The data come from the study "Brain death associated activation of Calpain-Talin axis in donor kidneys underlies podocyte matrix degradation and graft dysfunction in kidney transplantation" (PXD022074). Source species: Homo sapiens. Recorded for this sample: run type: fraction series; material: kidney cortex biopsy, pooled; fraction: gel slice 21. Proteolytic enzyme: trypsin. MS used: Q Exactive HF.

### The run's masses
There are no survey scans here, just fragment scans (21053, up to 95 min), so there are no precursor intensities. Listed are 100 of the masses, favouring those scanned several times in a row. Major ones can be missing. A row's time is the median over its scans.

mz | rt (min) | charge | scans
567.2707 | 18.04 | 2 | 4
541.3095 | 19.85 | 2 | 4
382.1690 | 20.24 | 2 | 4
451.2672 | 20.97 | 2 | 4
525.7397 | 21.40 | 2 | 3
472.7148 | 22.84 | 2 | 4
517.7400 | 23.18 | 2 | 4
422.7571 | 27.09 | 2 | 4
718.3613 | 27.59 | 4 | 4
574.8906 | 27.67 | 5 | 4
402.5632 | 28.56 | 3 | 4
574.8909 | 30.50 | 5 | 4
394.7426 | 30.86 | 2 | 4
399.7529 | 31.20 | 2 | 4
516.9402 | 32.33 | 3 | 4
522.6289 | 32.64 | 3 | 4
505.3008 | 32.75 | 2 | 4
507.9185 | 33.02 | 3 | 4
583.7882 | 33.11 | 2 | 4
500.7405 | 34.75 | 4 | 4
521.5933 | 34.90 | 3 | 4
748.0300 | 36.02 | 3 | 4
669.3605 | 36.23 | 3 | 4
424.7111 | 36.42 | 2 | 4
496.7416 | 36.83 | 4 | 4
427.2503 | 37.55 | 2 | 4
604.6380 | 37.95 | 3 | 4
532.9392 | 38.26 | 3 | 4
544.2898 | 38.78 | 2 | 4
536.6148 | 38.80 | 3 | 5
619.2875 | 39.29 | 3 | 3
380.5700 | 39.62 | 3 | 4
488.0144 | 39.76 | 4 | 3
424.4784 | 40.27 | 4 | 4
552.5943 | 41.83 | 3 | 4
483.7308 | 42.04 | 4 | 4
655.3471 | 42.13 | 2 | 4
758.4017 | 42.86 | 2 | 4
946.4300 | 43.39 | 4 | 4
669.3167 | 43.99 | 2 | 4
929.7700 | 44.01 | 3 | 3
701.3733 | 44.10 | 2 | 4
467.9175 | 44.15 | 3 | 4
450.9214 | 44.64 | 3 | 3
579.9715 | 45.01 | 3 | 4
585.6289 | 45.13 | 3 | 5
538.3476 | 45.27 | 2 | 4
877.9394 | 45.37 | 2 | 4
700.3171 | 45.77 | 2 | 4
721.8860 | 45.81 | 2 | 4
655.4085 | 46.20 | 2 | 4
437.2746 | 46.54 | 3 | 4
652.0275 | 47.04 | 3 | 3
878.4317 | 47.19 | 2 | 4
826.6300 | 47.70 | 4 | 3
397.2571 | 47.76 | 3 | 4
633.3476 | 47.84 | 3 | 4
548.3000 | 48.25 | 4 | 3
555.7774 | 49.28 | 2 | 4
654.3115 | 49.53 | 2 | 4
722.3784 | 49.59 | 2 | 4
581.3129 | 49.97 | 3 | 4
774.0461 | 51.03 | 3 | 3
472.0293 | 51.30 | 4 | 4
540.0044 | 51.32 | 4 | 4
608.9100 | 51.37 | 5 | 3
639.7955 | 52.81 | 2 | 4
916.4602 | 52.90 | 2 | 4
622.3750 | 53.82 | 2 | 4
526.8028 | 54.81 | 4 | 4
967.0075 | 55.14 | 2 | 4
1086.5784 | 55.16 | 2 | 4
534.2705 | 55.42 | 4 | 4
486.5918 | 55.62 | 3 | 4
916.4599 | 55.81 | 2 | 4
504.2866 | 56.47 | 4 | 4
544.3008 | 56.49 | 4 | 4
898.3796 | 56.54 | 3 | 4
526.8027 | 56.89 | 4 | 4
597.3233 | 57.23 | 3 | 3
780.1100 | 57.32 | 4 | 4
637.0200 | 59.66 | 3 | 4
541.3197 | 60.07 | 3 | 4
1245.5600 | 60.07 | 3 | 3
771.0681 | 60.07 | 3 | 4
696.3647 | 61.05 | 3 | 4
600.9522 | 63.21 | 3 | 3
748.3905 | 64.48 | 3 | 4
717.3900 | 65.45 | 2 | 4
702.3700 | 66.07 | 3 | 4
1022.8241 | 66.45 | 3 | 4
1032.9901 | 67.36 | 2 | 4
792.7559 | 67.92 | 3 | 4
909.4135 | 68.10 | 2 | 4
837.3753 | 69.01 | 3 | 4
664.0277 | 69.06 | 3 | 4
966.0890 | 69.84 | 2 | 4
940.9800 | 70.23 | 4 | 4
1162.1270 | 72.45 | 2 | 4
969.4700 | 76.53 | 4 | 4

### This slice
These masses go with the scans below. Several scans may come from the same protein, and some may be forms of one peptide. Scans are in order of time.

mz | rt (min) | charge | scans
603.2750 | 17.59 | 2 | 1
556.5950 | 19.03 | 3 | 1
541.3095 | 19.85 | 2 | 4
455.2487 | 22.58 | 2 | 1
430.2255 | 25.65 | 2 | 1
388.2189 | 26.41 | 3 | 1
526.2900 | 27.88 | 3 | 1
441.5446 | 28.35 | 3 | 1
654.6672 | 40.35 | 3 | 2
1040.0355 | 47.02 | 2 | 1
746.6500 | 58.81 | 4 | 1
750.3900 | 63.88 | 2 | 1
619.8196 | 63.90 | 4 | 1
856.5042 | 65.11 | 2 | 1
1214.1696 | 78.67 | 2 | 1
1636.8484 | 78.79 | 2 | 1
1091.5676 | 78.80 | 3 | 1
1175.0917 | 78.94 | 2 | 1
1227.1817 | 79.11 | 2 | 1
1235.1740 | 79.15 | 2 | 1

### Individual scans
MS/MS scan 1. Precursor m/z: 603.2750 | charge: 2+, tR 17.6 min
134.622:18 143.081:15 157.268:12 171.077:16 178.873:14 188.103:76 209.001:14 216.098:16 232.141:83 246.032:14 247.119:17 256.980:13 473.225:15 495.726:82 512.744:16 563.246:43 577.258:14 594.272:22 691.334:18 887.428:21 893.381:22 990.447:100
ID: NTPSDKSEDGR
Reliability: very strong
Assigned peaks:
m/z 188.103: a2
m/z 216.098: b2
m/z 232.141: y2
m/z 495.726: y9++
m/z 563.246: y5
m/z 594.272: precursor-H2O++
m/z 691.334: y6
m/z 990.447: y9

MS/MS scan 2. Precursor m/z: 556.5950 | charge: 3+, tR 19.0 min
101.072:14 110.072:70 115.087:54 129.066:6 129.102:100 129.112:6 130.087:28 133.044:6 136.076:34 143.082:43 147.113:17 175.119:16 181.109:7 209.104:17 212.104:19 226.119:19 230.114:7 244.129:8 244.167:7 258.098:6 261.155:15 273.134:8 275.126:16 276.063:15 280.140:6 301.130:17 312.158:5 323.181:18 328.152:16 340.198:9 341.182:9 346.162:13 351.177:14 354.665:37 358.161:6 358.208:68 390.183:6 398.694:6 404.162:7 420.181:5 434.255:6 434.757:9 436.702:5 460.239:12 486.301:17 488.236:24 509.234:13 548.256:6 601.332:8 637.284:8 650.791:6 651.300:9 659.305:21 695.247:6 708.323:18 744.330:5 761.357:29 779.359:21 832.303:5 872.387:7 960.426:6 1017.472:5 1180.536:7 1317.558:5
ID: AAAHHYGAQC[Carbamidomethyl]DKPNK
Reliability: very strong
Assigned peaks:
m/z 101.072: imm Q
m/z 110.072: imm H
m/z 115.087: a2
m/z 129.066: int GA
m/z 129.102: y1-H2O
m/z 130.087: y1-NH3
m/z 133.044: imm C(cam)
m/z 136.076: imm Y
m/z 143.082: b2
m/z 147.113: y1
m/z 181.109: int AH-CO
m/z 209.104: int AH
m/z 212.104: int PN
m/z 244.129: y2-NH3
m/z 261.155: y2
m/z 273.134: int HY-CO
m/z 275.126: int HH
m/z 276.063: int C[Carbamidomethyl]D
m/z 280.140: int AAH
m/z 301.130: int HY
m/z 323.181: a4
m/z 340.198: y3-H2O
m/z 341.182: y3-NH3
m/z 346.162: int AHH
m/z 351.177: b4
m/z 354.665: b7++
m/z 358.208: y3
m/z 390.183: b8++
m/z 404.162: int C[Carbamidomethyl]DK
m/z 436.702: y7-NH3++
m/z 460.239: a5
m/z 486.301: y4
m/z 488.236: b5
m/z 509.234: y9++
m/z 601.332: y5
m/z 650.791: y11-NH3++
m/z 651.300: b6
m/z 659.305: y11++
m/z 708.323: b7
m/z 744.330: y6-NH3
m/z 761.357: y6
m/z 779.359: b8
m/z 872.387: y7-NH3
m/z 1017.472: y9
m/z 1180.536: y10

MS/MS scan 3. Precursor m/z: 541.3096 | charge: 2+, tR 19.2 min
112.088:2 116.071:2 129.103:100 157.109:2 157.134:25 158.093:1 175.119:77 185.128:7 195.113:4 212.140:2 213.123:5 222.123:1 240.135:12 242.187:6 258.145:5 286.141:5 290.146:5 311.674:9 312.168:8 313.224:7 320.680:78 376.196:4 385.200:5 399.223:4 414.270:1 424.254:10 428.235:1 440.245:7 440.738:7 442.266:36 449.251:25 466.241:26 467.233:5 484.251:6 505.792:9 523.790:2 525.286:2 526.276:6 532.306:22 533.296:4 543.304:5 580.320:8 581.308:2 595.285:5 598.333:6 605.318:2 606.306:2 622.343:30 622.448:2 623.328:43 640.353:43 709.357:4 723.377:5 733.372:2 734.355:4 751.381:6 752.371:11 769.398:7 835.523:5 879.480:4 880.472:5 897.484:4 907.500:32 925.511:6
ID: ALKEPPRDR
Reliability: very strong
Assigned peaks:
m/z 112.088: imm R-NH3
m/z 157.109: y1-H2O
m/z 157.134: a2
m/z 158.093: y1-NH3
m/z 175.119: y1
m/z 185.128: b2
m/z 195.113: int PP
m/z 213.123: b4-NH3++
m/z 240.135: int KE-H2O
m/z 242.187: int LK
m/z 258.145: int KE
m/z 290.146: y2
m/z 311.674: y5-H2O++
m/z 312.168: y5-NH3++
m/z 313.224: b3
m/z 320.680: y5++
m/z 376.196: y6-H2O++
m/z 385.200: y6++
m/z 414.270: a4
m/z 424.254: b4-H2O
m/z 428.235: y3-H2O
m/z 440.245: y7-H2O++
m/z 440.738: y7-NH3++
m/z 442.266: b4
m/z 449.251: y7++
m/z 466.241: int PPRD
m/z 505.792: y8++
m/z 525.286: y4-H2O
m/z 526.276: y4-NH3
m/z 532.306: precursor-H2O++
m/z 543.304: y4
m/z 622.343: y5-H2O
m/z 623.328: y5-NH3
m/z 640.353: y5
m/z 751.381: y6-H2O
m/z 752.371: y6-NH3
m/z 769.398: y6
m/z 879.480: y7-H2O
m/z 880.472: y7-NH3
m/z 897.484: y7
m/z 907.500: b8

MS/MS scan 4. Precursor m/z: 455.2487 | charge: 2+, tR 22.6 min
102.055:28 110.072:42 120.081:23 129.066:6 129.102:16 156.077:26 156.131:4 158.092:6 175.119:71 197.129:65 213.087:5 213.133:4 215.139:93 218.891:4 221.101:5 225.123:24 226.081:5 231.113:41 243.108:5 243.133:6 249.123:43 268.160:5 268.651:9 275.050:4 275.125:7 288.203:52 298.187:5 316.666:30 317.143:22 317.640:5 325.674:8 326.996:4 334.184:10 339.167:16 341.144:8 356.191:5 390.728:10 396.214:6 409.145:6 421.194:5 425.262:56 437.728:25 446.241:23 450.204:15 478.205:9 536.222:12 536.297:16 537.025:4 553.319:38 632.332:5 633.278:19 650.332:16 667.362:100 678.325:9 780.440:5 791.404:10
ID: ELNQHLR
Reliability: very strong
Assigned peaks:
m/z 102.055: a1
m/z 110.072: imm H
m/z 158.092: y1-NH3
m/z 175.119: y1
m/z 215.139: a2
m/z 225.123: b2-H2O
m/z 243.108: int NQ
m/z 243.133: b2
m/z 268.651: y4-NH3++
m/z 288.203: y2
m/z 325.674: y5-NH3++
m/z 334.184: y5++
m/z 339.167: b3-H2O
m/z 356.191: int LNQ
m/z 390.728: y6++
m/z 425.262: y3
m/z 446.241: precursor-H2O++
m/z 536.297: y4-NH3
m/z 553.319: y4
m/z 650.332: y5-NH3
m/z 667.362: y5
m/z 780.440: y6

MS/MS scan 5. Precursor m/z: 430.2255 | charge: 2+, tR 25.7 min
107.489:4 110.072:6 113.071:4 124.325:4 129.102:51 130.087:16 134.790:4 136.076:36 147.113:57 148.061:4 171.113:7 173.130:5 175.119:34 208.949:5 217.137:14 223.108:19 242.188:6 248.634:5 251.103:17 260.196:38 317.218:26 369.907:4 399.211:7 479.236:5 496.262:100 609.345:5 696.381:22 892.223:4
ID: YSIPSHR
Reliability: very strong
Assigned peaks:
m/z 110.072: imm H
m/z 136.076: imm Y
m/z 175.119: y1
m/z 223.108: a2
m/z 248.634: y4++
m/z 251.103: b2
m/z 399.211: y3
m/z 479.236: y4-NH3
m/z 496.262: y4
m/z 609.345: y5
m/z 696.381: y6

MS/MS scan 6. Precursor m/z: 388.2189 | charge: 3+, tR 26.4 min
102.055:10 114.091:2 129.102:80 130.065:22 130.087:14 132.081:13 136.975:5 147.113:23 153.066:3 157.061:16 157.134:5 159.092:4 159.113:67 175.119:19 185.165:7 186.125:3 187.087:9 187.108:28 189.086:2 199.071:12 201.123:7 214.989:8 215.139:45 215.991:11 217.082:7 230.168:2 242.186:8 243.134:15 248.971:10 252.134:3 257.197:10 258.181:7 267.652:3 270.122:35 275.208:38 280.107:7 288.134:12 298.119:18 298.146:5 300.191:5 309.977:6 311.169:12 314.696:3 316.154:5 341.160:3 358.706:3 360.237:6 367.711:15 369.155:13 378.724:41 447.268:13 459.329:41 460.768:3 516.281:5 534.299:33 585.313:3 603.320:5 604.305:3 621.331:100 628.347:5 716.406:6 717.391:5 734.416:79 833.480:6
ID: IESVLSSSGKR
Reliability: very strong
Assigned peaks:
m/z 102.055: imm E
m/z 175.119: y1
m/z 215.139: a2
m/z 243.134: b2
m/z 267.652: y5++
m/z 300.191: int SVL
m/z 311.169: y6++
m/z 358.706: y7-H2O++
m/z 360.237: y3
m/z 367.711: y7++
m/z 447.268: y4
m/z 534.299: y5
m/z 603.320: y6-H2O
m/z 604.305: y6-NH3
m/z 621.331: y6
m/z 716.406: y7-H2O
m/z 717.391: y7-NH3
m/z 734.416: y7
m/z 833.480: y8

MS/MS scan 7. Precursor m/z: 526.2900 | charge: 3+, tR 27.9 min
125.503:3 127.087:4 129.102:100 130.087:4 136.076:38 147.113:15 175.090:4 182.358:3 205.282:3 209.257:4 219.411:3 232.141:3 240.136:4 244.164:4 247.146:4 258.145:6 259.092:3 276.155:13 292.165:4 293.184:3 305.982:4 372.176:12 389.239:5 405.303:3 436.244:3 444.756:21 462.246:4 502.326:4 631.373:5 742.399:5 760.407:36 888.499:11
ID: KKPKMSDEEILEK via the M+2 peak
Reliability: very strong
Assigned peaks:
m/z 129.102: b2++
m/z 130.087: y1-NH3
m/z 147.113: y1
m/z 258.145: y2-H2O
m/z 259.092: int EE
m/z 276.155: y2
m/z 372.176: int EEI
m/z 389.239: y3
m/z 502.326: y4
m/z 631.373: y5
m/z 742.399: y6-H2O
m/z 760.407: y6

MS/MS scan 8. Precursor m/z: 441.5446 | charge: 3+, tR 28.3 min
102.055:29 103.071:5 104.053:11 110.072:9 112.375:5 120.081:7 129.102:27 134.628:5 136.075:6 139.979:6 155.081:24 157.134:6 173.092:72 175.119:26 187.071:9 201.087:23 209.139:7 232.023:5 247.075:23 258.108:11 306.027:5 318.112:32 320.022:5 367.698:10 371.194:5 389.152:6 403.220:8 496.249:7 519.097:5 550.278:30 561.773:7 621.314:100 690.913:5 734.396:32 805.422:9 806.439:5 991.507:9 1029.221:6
ID: AEMDAAIASC[Carbamidomethyl]KR
Reliability: very strong
Assigned peaks:
m/z 102.055: imm E
m/z 104.053: imm M
m/z 173.092: a2
m/z 175.119: y1
m/z 187.071: int DA
m/z 201.087: b2
m/z 247.075: int MD
m/z 258.108: int DAA
m/z 318.112: int MDA
m/z 367.698: y6++
m/z 371.194: int DAAI
m/z 403.220: y7++
m/z 496.249: y9++
m/z 550.278: y4
m/z 561.773: y10++
m/z 621.314: y5
m/z 734.396: y6
m/z 805.422: y7
m/z 991.507: y9

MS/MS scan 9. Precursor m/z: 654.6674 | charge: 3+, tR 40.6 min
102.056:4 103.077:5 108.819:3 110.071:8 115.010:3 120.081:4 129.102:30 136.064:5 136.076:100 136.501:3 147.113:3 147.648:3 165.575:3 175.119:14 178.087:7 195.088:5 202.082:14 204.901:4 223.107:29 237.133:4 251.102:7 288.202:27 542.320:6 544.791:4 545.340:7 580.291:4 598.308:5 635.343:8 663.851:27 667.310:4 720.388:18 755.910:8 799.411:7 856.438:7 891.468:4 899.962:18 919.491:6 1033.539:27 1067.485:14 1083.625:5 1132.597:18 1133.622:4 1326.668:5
ID: YSNSALGHVNC[Carbamidomethyl]TIKELR
Reliability: very strong
Assigned peaks:
m/z 102.056: imm E
m/z 110.071: imm H
m/z 136.076: imm Y
m/z 175.119: y1
m/z 195.088: int GH
m/z 202.082: int SN
m/z 223.107: a2
m/z 237.133: int HV
m/z 251.102: b2
m/z 288.202: y2
m/z 545.340: y4
m/z 635.343: y10++
m/z 663.851: y11++
m/z 720.388: y12++
m/z 755.910: y13++
m/z 856.438: y15++
m/z 899.962: y16++
m/z 919.491: y7
m/z 1033.539: y8
m/z 1132.597: y9

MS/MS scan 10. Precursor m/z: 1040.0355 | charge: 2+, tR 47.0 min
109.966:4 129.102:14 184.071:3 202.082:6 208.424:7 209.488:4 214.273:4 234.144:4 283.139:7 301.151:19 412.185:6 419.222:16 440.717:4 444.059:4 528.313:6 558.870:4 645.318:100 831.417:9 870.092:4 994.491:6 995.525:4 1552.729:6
ID: NSVKVDELSLYSVPEGQSK
Reliability: strong
Assigned peaks:
m/z 129.102: y1-H2O
m/z 184.071: b2-H2O
m/z 202.082: b2
m/z 234.144: y2
m/z 283.139: b3-H2O
m/z 301.151: b3
m/z 412.185: int PEGQ
m/z 419.222: y4
m/z 528.313: b5
m/z 645.318: y6
m/z 831.417: y8

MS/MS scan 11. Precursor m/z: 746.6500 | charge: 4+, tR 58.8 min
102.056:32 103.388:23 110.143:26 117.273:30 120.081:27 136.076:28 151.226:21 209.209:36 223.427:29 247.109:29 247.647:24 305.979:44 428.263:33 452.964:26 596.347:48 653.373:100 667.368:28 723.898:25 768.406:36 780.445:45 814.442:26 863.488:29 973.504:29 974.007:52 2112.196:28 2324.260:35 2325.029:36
ID: SATLRDAVPATLHLLPC[Carbamidomethyl]EVAVDGPAPVGR via the M+1 peak
Reliability: strong
Assigned peaks:
m/z 102.056: imm E
m/z 428.263: y4
m/z 596.347: y6
m/z 653.373: y7
m/z 667.368: b13++
m/z 723.898: b14++
m/z 768.406: y8
m/z 780.445: b15++
m/z 814.442: b8
m/z 973.504: b18++
m/z 974.007: b18++ isotope

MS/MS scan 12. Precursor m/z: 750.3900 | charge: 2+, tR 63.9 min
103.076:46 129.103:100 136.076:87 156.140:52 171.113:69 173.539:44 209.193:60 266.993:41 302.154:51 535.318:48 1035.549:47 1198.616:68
ID: LGMYREAEKQFK
Reliability: strong
Assigned peaks:
m/z 129.103: y1-H2O
m/z 136.076: imm Y
m/z 171.113: b2
m/z 302.154: b3
m/z 1035.549: y8
m/z 1198.616: y9

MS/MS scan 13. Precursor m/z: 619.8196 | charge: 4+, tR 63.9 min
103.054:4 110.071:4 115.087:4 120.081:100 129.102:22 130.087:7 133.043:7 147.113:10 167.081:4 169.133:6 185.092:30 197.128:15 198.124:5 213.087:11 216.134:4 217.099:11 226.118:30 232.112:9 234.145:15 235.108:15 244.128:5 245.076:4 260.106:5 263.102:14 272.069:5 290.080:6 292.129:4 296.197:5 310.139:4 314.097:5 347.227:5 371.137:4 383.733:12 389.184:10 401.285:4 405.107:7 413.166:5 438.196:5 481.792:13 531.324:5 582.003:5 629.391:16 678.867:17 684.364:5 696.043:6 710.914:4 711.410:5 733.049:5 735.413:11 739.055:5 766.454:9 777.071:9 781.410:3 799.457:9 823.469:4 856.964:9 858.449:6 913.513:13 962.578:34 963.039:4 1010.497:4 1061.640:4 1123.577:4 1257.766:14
ID: FDEC[Carbamidomethyl]VLDKLGWVRPDLGELSK
Reliability: very strong
Assigned peaks:
m/z 120.081: imm F
m/z 129.102: y1-H2O
m/z 130.087: y1-NH3
m/z 133.043: imm C(cam)
m/z 147.113: y1
m/z 216.134: y2-H2O
m/z 234.145: y2
m/z 235.108: a2
m/z 263.102: b2
m/z 347.227: y3
m/z 405.107: int DEC[Carbamidomethyl]
m/z 678.867: y12++
m/z 735.413: y13++
m/z 777.071: y20+++
m/z 799.457: y14++
m/z 856.964: y15++
m/z 858.449: y8
m/z 913.513: y16++
m/z 963.039: y17++

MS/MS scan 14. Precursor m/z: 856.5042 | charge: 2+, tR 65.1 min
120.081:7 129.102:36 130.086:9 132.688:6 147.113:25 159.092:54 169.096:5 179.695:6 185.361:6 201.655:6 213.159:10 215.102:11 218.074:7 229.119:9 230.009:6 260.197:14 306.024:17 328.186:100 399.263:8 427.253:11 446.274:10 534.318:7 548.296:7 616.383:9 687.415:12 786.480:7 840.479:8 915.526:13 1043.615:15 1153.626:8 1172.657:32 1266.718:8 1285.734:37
ID: VDLVLEKEVAGLWIK
Reliability: very strong
Assigned peaks:
m/z 129.102: y1-H2O
m/z 130.086: y1-NH3
m/z 147.113: y1
m/z 159.092: imm W
m/z 213.159: int LV
m/z 215.102: b2
m/z 260.197: y2
m/z 328.186: b3
m/z 427.253: b4
m/z 446.274: y3
m/z 616.383: y5
m/z 687.415: y6
m/z 786.480: y7
m/z 915.526: y8
m/z 1043.615: y9
m/z 1153.626: b11
m/z 1172.657: y10
m/z 1266.718: b12
m/z 1285.734: y11

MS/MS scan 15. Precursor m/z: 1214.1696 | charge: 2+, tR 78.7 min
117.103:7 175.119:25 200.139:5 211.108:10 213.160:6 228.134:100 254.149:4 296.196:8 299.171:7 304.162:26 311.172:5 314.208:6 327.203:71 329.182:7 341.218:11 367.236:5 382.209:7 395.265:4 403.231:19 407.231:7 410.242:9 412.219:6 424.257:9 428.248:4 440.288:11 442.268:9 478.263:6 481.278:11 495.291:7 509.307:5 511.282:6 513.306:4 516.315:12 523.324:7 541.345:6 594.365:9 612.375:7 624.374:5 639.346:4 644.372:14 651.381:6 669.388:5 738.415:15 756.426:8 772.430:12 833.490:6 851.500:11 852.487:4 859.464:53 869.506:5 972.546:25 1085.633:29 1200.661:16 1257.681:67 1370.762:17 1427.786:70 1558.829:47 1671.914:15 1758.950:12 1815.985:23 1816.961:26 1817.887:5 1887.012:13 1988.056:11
ID: VQVLTAGSLMGLGDIISQQLVER
Reliability: very strong
Assigned peaks:
m/z 175.119: y1
m/z 200.139: a2
m/z 211.108: b2-NH3
m/z 213.160: int VL
m/z 228.134: b2
m/z 296.196: int VLT-H2O
m/z 304.162: y2
m/z 311.172: int ISQ-H2O
m/z 314.208: int VLT
m/z 327.203: b3
m/z 329.182: int ISQ
m/z 341.218: int QVL
m/z 403.231: y3
m/z 440.288: b4
m/z 442.268: int QVLT
m/z 516.315: y4
m/z 523.324: b5-H2O
m/z 594.365: b6-H2O
m/z 612.375: b6
m/z 644.372: y5
m/z 651.381: b7-H2O
m/z 669.388: b7
m/z 738.415: b8-H2O
m/z 756.426: b8
m/z 772.430: y6
m/z 851.500: b9-H2O
m/z 852.487: b9-NH3
m/z 859.464: y7
m/z 869.506: b9
m/z 972.546: y8
m/z 1085.633: y9
m/z 1200.661: y10
m/z 1257.681: y11
m/z 1370.762: y12
m/z 1427.786: y13
m/z 1558.829: y14
m/z 1671.914: y15
m/z 1758.950: y16
m/z 1887.012: y18
m/z 1988.056: y19

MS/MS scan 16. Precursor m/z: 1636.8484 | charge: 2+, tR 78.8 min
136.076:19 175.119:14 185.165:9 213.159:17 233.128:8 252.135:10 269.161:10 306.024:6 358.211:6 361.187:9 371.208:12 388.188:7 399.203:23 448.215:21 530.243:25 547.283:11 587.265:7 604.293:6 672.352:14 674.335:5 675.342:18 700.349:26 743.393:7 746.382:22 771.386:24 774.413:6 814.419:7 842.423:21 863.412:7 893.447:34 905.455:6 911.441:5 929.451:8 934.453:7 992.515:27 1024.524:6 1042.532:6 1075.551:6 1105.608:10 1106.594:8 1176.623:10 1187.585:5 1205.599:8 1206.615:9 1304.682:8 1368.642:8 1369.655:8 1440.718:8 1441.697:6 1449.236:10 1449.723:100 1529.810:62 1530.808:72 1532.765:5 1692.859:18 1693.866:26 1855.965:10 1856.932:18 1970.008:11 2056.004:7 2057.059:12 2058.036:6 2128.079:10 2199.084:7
ID: LVYPPGFMGLAASLYYPQQAIVFAQVSGER
Reliability: very strong
Assigned peaks:
m/z 136.076: imm Y
m/z 175.119: y1
m/z 185.165: a2
m/z 213.159: b2
m/z 252.135: int PPG
m/z 358.211: b3-H2O
m/z 361.187: y3
m/z 399.203: int PPGF
m/z 448.215: y4
m/z 530.243: int PPGFM
m/z 547.283: y5
m/z 587.265: int PPGFMG
m/z 675.342: y6
m/z 746.382: y7
m/z 774.413: b7
m/z 893.447: y8
m/z 905.455: b8
m/z 992.515: y9
m/z 1075.551: b10
m/z 1105.608: y10
m/z 1176.623: y11
m/z 1304.682: b13
m/z 1440.718: y27-NH3++
m/z 1449.236: y27++
m/z 1529.810: y14
m/z 1530.808: y14 isotope
m/z 1692.859: y15
m/z 1693.866: y15 isotope
m/z 1855.965: y16

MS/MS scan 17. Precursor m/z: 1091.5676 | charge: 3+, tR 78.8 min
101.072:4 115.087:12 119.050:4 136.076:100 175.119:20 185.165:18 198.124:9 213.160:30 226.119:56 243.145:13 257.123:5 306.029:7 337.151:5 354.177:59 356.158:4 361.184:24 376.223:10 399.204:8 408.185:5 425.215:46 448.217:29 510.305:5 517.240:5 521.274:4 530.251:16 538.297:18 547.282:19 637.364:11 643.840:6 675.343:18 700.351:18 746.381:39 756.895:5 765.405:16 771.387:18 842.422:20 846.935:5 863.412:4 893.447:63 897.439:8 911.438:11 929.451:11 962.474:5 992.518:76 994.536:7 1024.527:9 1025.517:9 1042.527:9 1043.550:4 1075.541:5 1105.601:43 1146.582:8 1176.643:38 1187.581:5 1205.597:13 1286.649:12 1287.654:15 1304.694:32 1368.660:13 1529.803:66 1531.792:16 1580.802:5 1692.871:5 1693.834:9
The same neutral mass as scan 16, in a different charge state and at about the same time. Recurring here: scan 16's y6, y7, y8, y9, y10, y11, y14 and y15.
ID: LVYPPGFMGLAASLYYPQQAIVFAQVSGER
Reliability: very strong
Assigned peaks:
m/z 101.072: imm Q
m/z 136.076: imm Y
m/z 175.119: y1
m/z 185.165: a2
m/z 198.124: int PQ-CO
m/z 213.160: b2
m/z 226.119: int PQ
m/z 257.123: int QQ
m/z 354.177: int PQQ
m/z 361.184: y3
m/z 376.223: b3
m/z 399.204: int PPGF
m/z 425.215: int PQQA
m/z 448.217: y4
m/z 517.240: int YPQQ
m/z 530.251: y5-NH3
m/z 538.297: int PQQAI
m/z 547.282: y5
m/z 637.364: int PQQAIV
m/z 643.840: y12-H2O++
m/z 675.343: y6
m/z 746.381: y7
m/z 756.895: y14-NH3++
m/z 765.405: y14++
m/z 846.935: y15++
m/z 893.447: y8
m/z 962.474: b9
m/z 992.518: y9
m/z 1105.601: y10
m/z 1176.643: y11
m/z 1286.649: b13-H2O
m/z 1287.654: y12-NH3
m/z 1304.694: b13
m/z 1529.803: y14
m/z 1580.802: b15
m/z 1692.871: y15

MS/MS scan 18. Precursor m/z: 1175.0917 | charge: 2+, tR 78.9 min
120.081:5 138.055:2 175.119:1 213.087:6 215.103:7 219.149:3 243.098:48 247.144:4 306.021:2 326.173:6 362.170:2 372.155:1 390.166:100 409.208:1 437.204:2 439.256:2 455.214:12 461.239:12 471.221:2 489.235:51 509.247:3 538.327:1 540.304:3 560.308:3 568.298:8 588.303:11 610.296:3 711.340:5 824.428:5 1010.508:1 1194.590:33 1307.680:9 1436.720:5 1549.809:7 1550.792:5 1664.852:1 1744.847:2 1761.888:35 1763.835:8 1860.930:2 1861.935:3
ID: [Delta:H(2)C(2)]-SEFVVPDLELPSWLTTGNYR
Reliability: strong
Assigned peaks:
m/z 120.081: imm F
m/z 175.119: y1
m/z 213.087: int PD
m/z 215.103: a2
m/z 219.149: int FV-CO
m/z 243.098: b2
m/z 247.144: int FV
m/z 326.173: int PDL
m/z 362.170: a3
m/z 372.155: b3-H2O
m/z 390.166: b3
m/z 455.214: int PDLE
m/z 461.239: a4
m/z 471.221: b4-H2O
m/z 489.235: b4
m/z 509.247: y4
m/z 560.308: a5
m/z 568.298: int PDLEL
m/z 588.303: b5
m/z 610.296: y5
m/z 711.340: y6
m/z 824.428: y7
m/z 1010.508: y8
m/z 1194.590: y10
m/z 1307.680: y11
m/z 1436.720: y12
m/z 1549.809: y13
m/z 1744.847: y15-NH3
m/z 1761.888: y15
m/z 1860.930: y16
m/z 1861.935: y16 isotope

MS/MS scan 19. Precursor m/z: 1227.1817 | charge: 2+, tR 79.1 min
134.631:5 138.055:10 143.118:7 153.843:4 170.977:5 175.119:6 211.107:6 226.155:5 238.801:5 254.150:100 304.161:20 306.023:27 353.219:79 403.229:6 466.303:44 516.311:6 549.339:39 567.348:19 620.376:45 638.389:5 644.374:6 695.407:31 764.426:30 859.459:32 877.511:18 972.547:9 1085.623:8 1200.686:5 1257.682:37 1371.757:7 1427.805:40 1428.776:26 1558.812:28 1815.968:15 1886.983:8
Relative to scan 15, this peptide measures about 26.02 Da heavier. Shared peaks include scan 15's y5, y7, y8, y9, y11, y13, y14 and y18. Moved by the same mass: scan 15's b3 to 353.219, b4 to 466.303, b6 to 638.389, b7 to 695.407.
ID: [Delta:H(2)C(2)]-VQVLTAGSLMGLGDIISQQLVER
Reliability: strong
Assigned peaks:
m/z 175.119: y1
m/z 226.155: a2
m/z 254.150: b2
m/z 304.161: y2
m/z 353.219: b3
m/z 403.229: y3
m/z 466.303: b4
m/z 516.311: y4
m/z 549.339: b5-H2O
m/z 567.348: b5
m/z 620.376: b6-H2O
m/z 638.389: b6
m/z 644.374: y5
m/z 695.407: b7
m/z 764.426: b8-H2O
m/z 859.459: y7
m/z 877.511: b9-H2O
m/z 972.547: y8
m/z 1085.623: y9
m/z 1257.682: y11
m/z 1427.805: y13
m/z 1558.812: y14
m/z 1815.968: y17
m/z 1886.983: y18

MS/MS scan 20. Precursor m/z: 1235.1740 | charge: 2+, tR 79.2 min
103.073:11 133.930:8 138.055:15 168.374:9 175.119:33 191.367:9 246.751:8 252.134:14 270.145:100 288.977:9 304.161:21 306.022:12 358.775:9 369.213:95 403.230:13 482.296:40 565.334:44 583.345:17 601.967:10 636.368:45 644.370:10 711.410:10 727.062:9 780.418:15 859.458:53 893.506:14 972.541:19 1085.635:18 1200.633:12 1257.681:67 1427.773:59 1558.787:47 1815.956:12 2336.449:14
Against scan 15, the neutral mass is about 42.01 Da heavier. Recurring here: scan 15's y2, y3, y5, y7, y8, y9, y11 and y13. Shifted by that mass: that scan's b2 to 270.145, b3 to 369.213, b4 to 482.296, b7 to 711.410.
ID: [Acetyl]-VQVLTAGSLMGLGDIISQQLVER
Reliability: strong
Assigned peaks:
m/z 175.119: y1
m/z 252.134: b2-H2O
m/z 270.145: b2
m/z 304.161: y2
m/z 369.213: b3
m/z 403.230: y3
m/z 482.296: b4
m/z 565.334: b5-H2O
m/z 583.345: b5
m/z 636.368: b6-H2O
m/z 644.370: y5
m/z 711.410: b7
m/z 780.418: b8-H2O
m/z 859.458: y7
m/z 893.506: b9-H2O
m/z 972.541: y8
m/z 1085.635: y9
m/z 1257.681: y11
m/z 1427.773: y13
m/z 1815.956: y17

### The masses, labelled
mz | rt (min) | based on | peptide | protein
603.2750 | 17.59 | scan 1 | NTPSDKSEDGR | TMEM70
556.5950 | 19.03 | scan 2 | AAAHHYGAQC[Carbamidomethyl]DKPNK | NDUFA8
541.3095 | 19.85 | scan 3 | ALKEPPRDR | RPL12
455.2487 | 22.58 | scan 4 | ELNQHLR | MAFK (or a close relative)
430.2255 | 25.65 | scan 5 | YSIPSHR | CLDN8
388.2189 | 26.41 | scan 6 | IESVLSSSGKR | GM2A
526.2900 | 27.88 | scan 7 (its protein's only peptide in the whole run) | KKPKMSDEEILEK via the M+2 peak | PAK1 (rests on one peptide)
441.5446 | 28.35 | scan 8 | AEMDAAIASC[Carbamidomethyl]KR | ALDH6A1
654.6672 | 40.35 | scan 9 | YSNSALGHVNC[Carbamidomethyl]TIKELR | RTN4
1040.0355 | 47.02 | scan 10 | NSVKVDELSLYSVPEGQSK | APOO
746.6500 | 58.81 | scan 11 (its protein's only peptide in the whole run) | SATLRDAVPATLHLLPC[Carbamidomethyl]EVAVDGPAPVGR via the M+1 peak | RNASEH2C (rests on one peptide)
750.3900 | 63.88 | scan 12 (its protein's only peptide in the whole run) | LGMYREAEKQFK | TTC8 (rests on one peptide)
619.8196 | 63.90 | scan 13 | FDEC[Carbamidomethyl]VLDKLGWVRPDLGELSK | NDUFA8
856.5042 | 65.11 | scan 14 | VDLVLEKEVAGLWIK | GM2A
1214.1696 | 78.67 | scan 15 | VQVLTAGSLMGLGDIISQQLVER | MPV17
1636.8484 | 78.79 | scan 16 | LVYPPGFMGLAASLYYPQQAIVFAQVSGER | APOO
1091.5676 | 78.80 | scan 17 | LVYPPGFMGLAASLYYPQQAIVFAQVSGER | APOO
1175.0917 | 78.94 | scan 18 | [Delta:H(2)C(2)]-SEFVVPDLELPSWLTTGNYR | GM2A
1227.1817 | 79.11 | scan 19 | [Delta:H(2)C(2)]-VQVLTAGSLMGLGDIISQQLVER | MPV17
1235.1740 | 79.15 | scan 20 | [Acetyl]-VQVLTAGSLMGLGDIISQQLVER | MPV17

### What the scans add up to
- Scans 2 and 13: 2 peptides of NADH dehydrogenase [ubiquinone] 1 alpha subcomplex subunit 8 (NDUFA8, P51970). These scans cover residues 27-41 and 107-127 of its 172 residues.
- Scans 6, 14 and 18: 3 peptides of Ganglioside GM2 activator (GM2A, P17900). These scans cover residues 82-96 and 150-180 of its 193 residues.
- Scans 10, 16 and 17: 2 peptides of MICOS complex subunit MIC26 (APOO, Q9BUR5). These scans cover residues 33-51 and 136-165 of its 198 residues.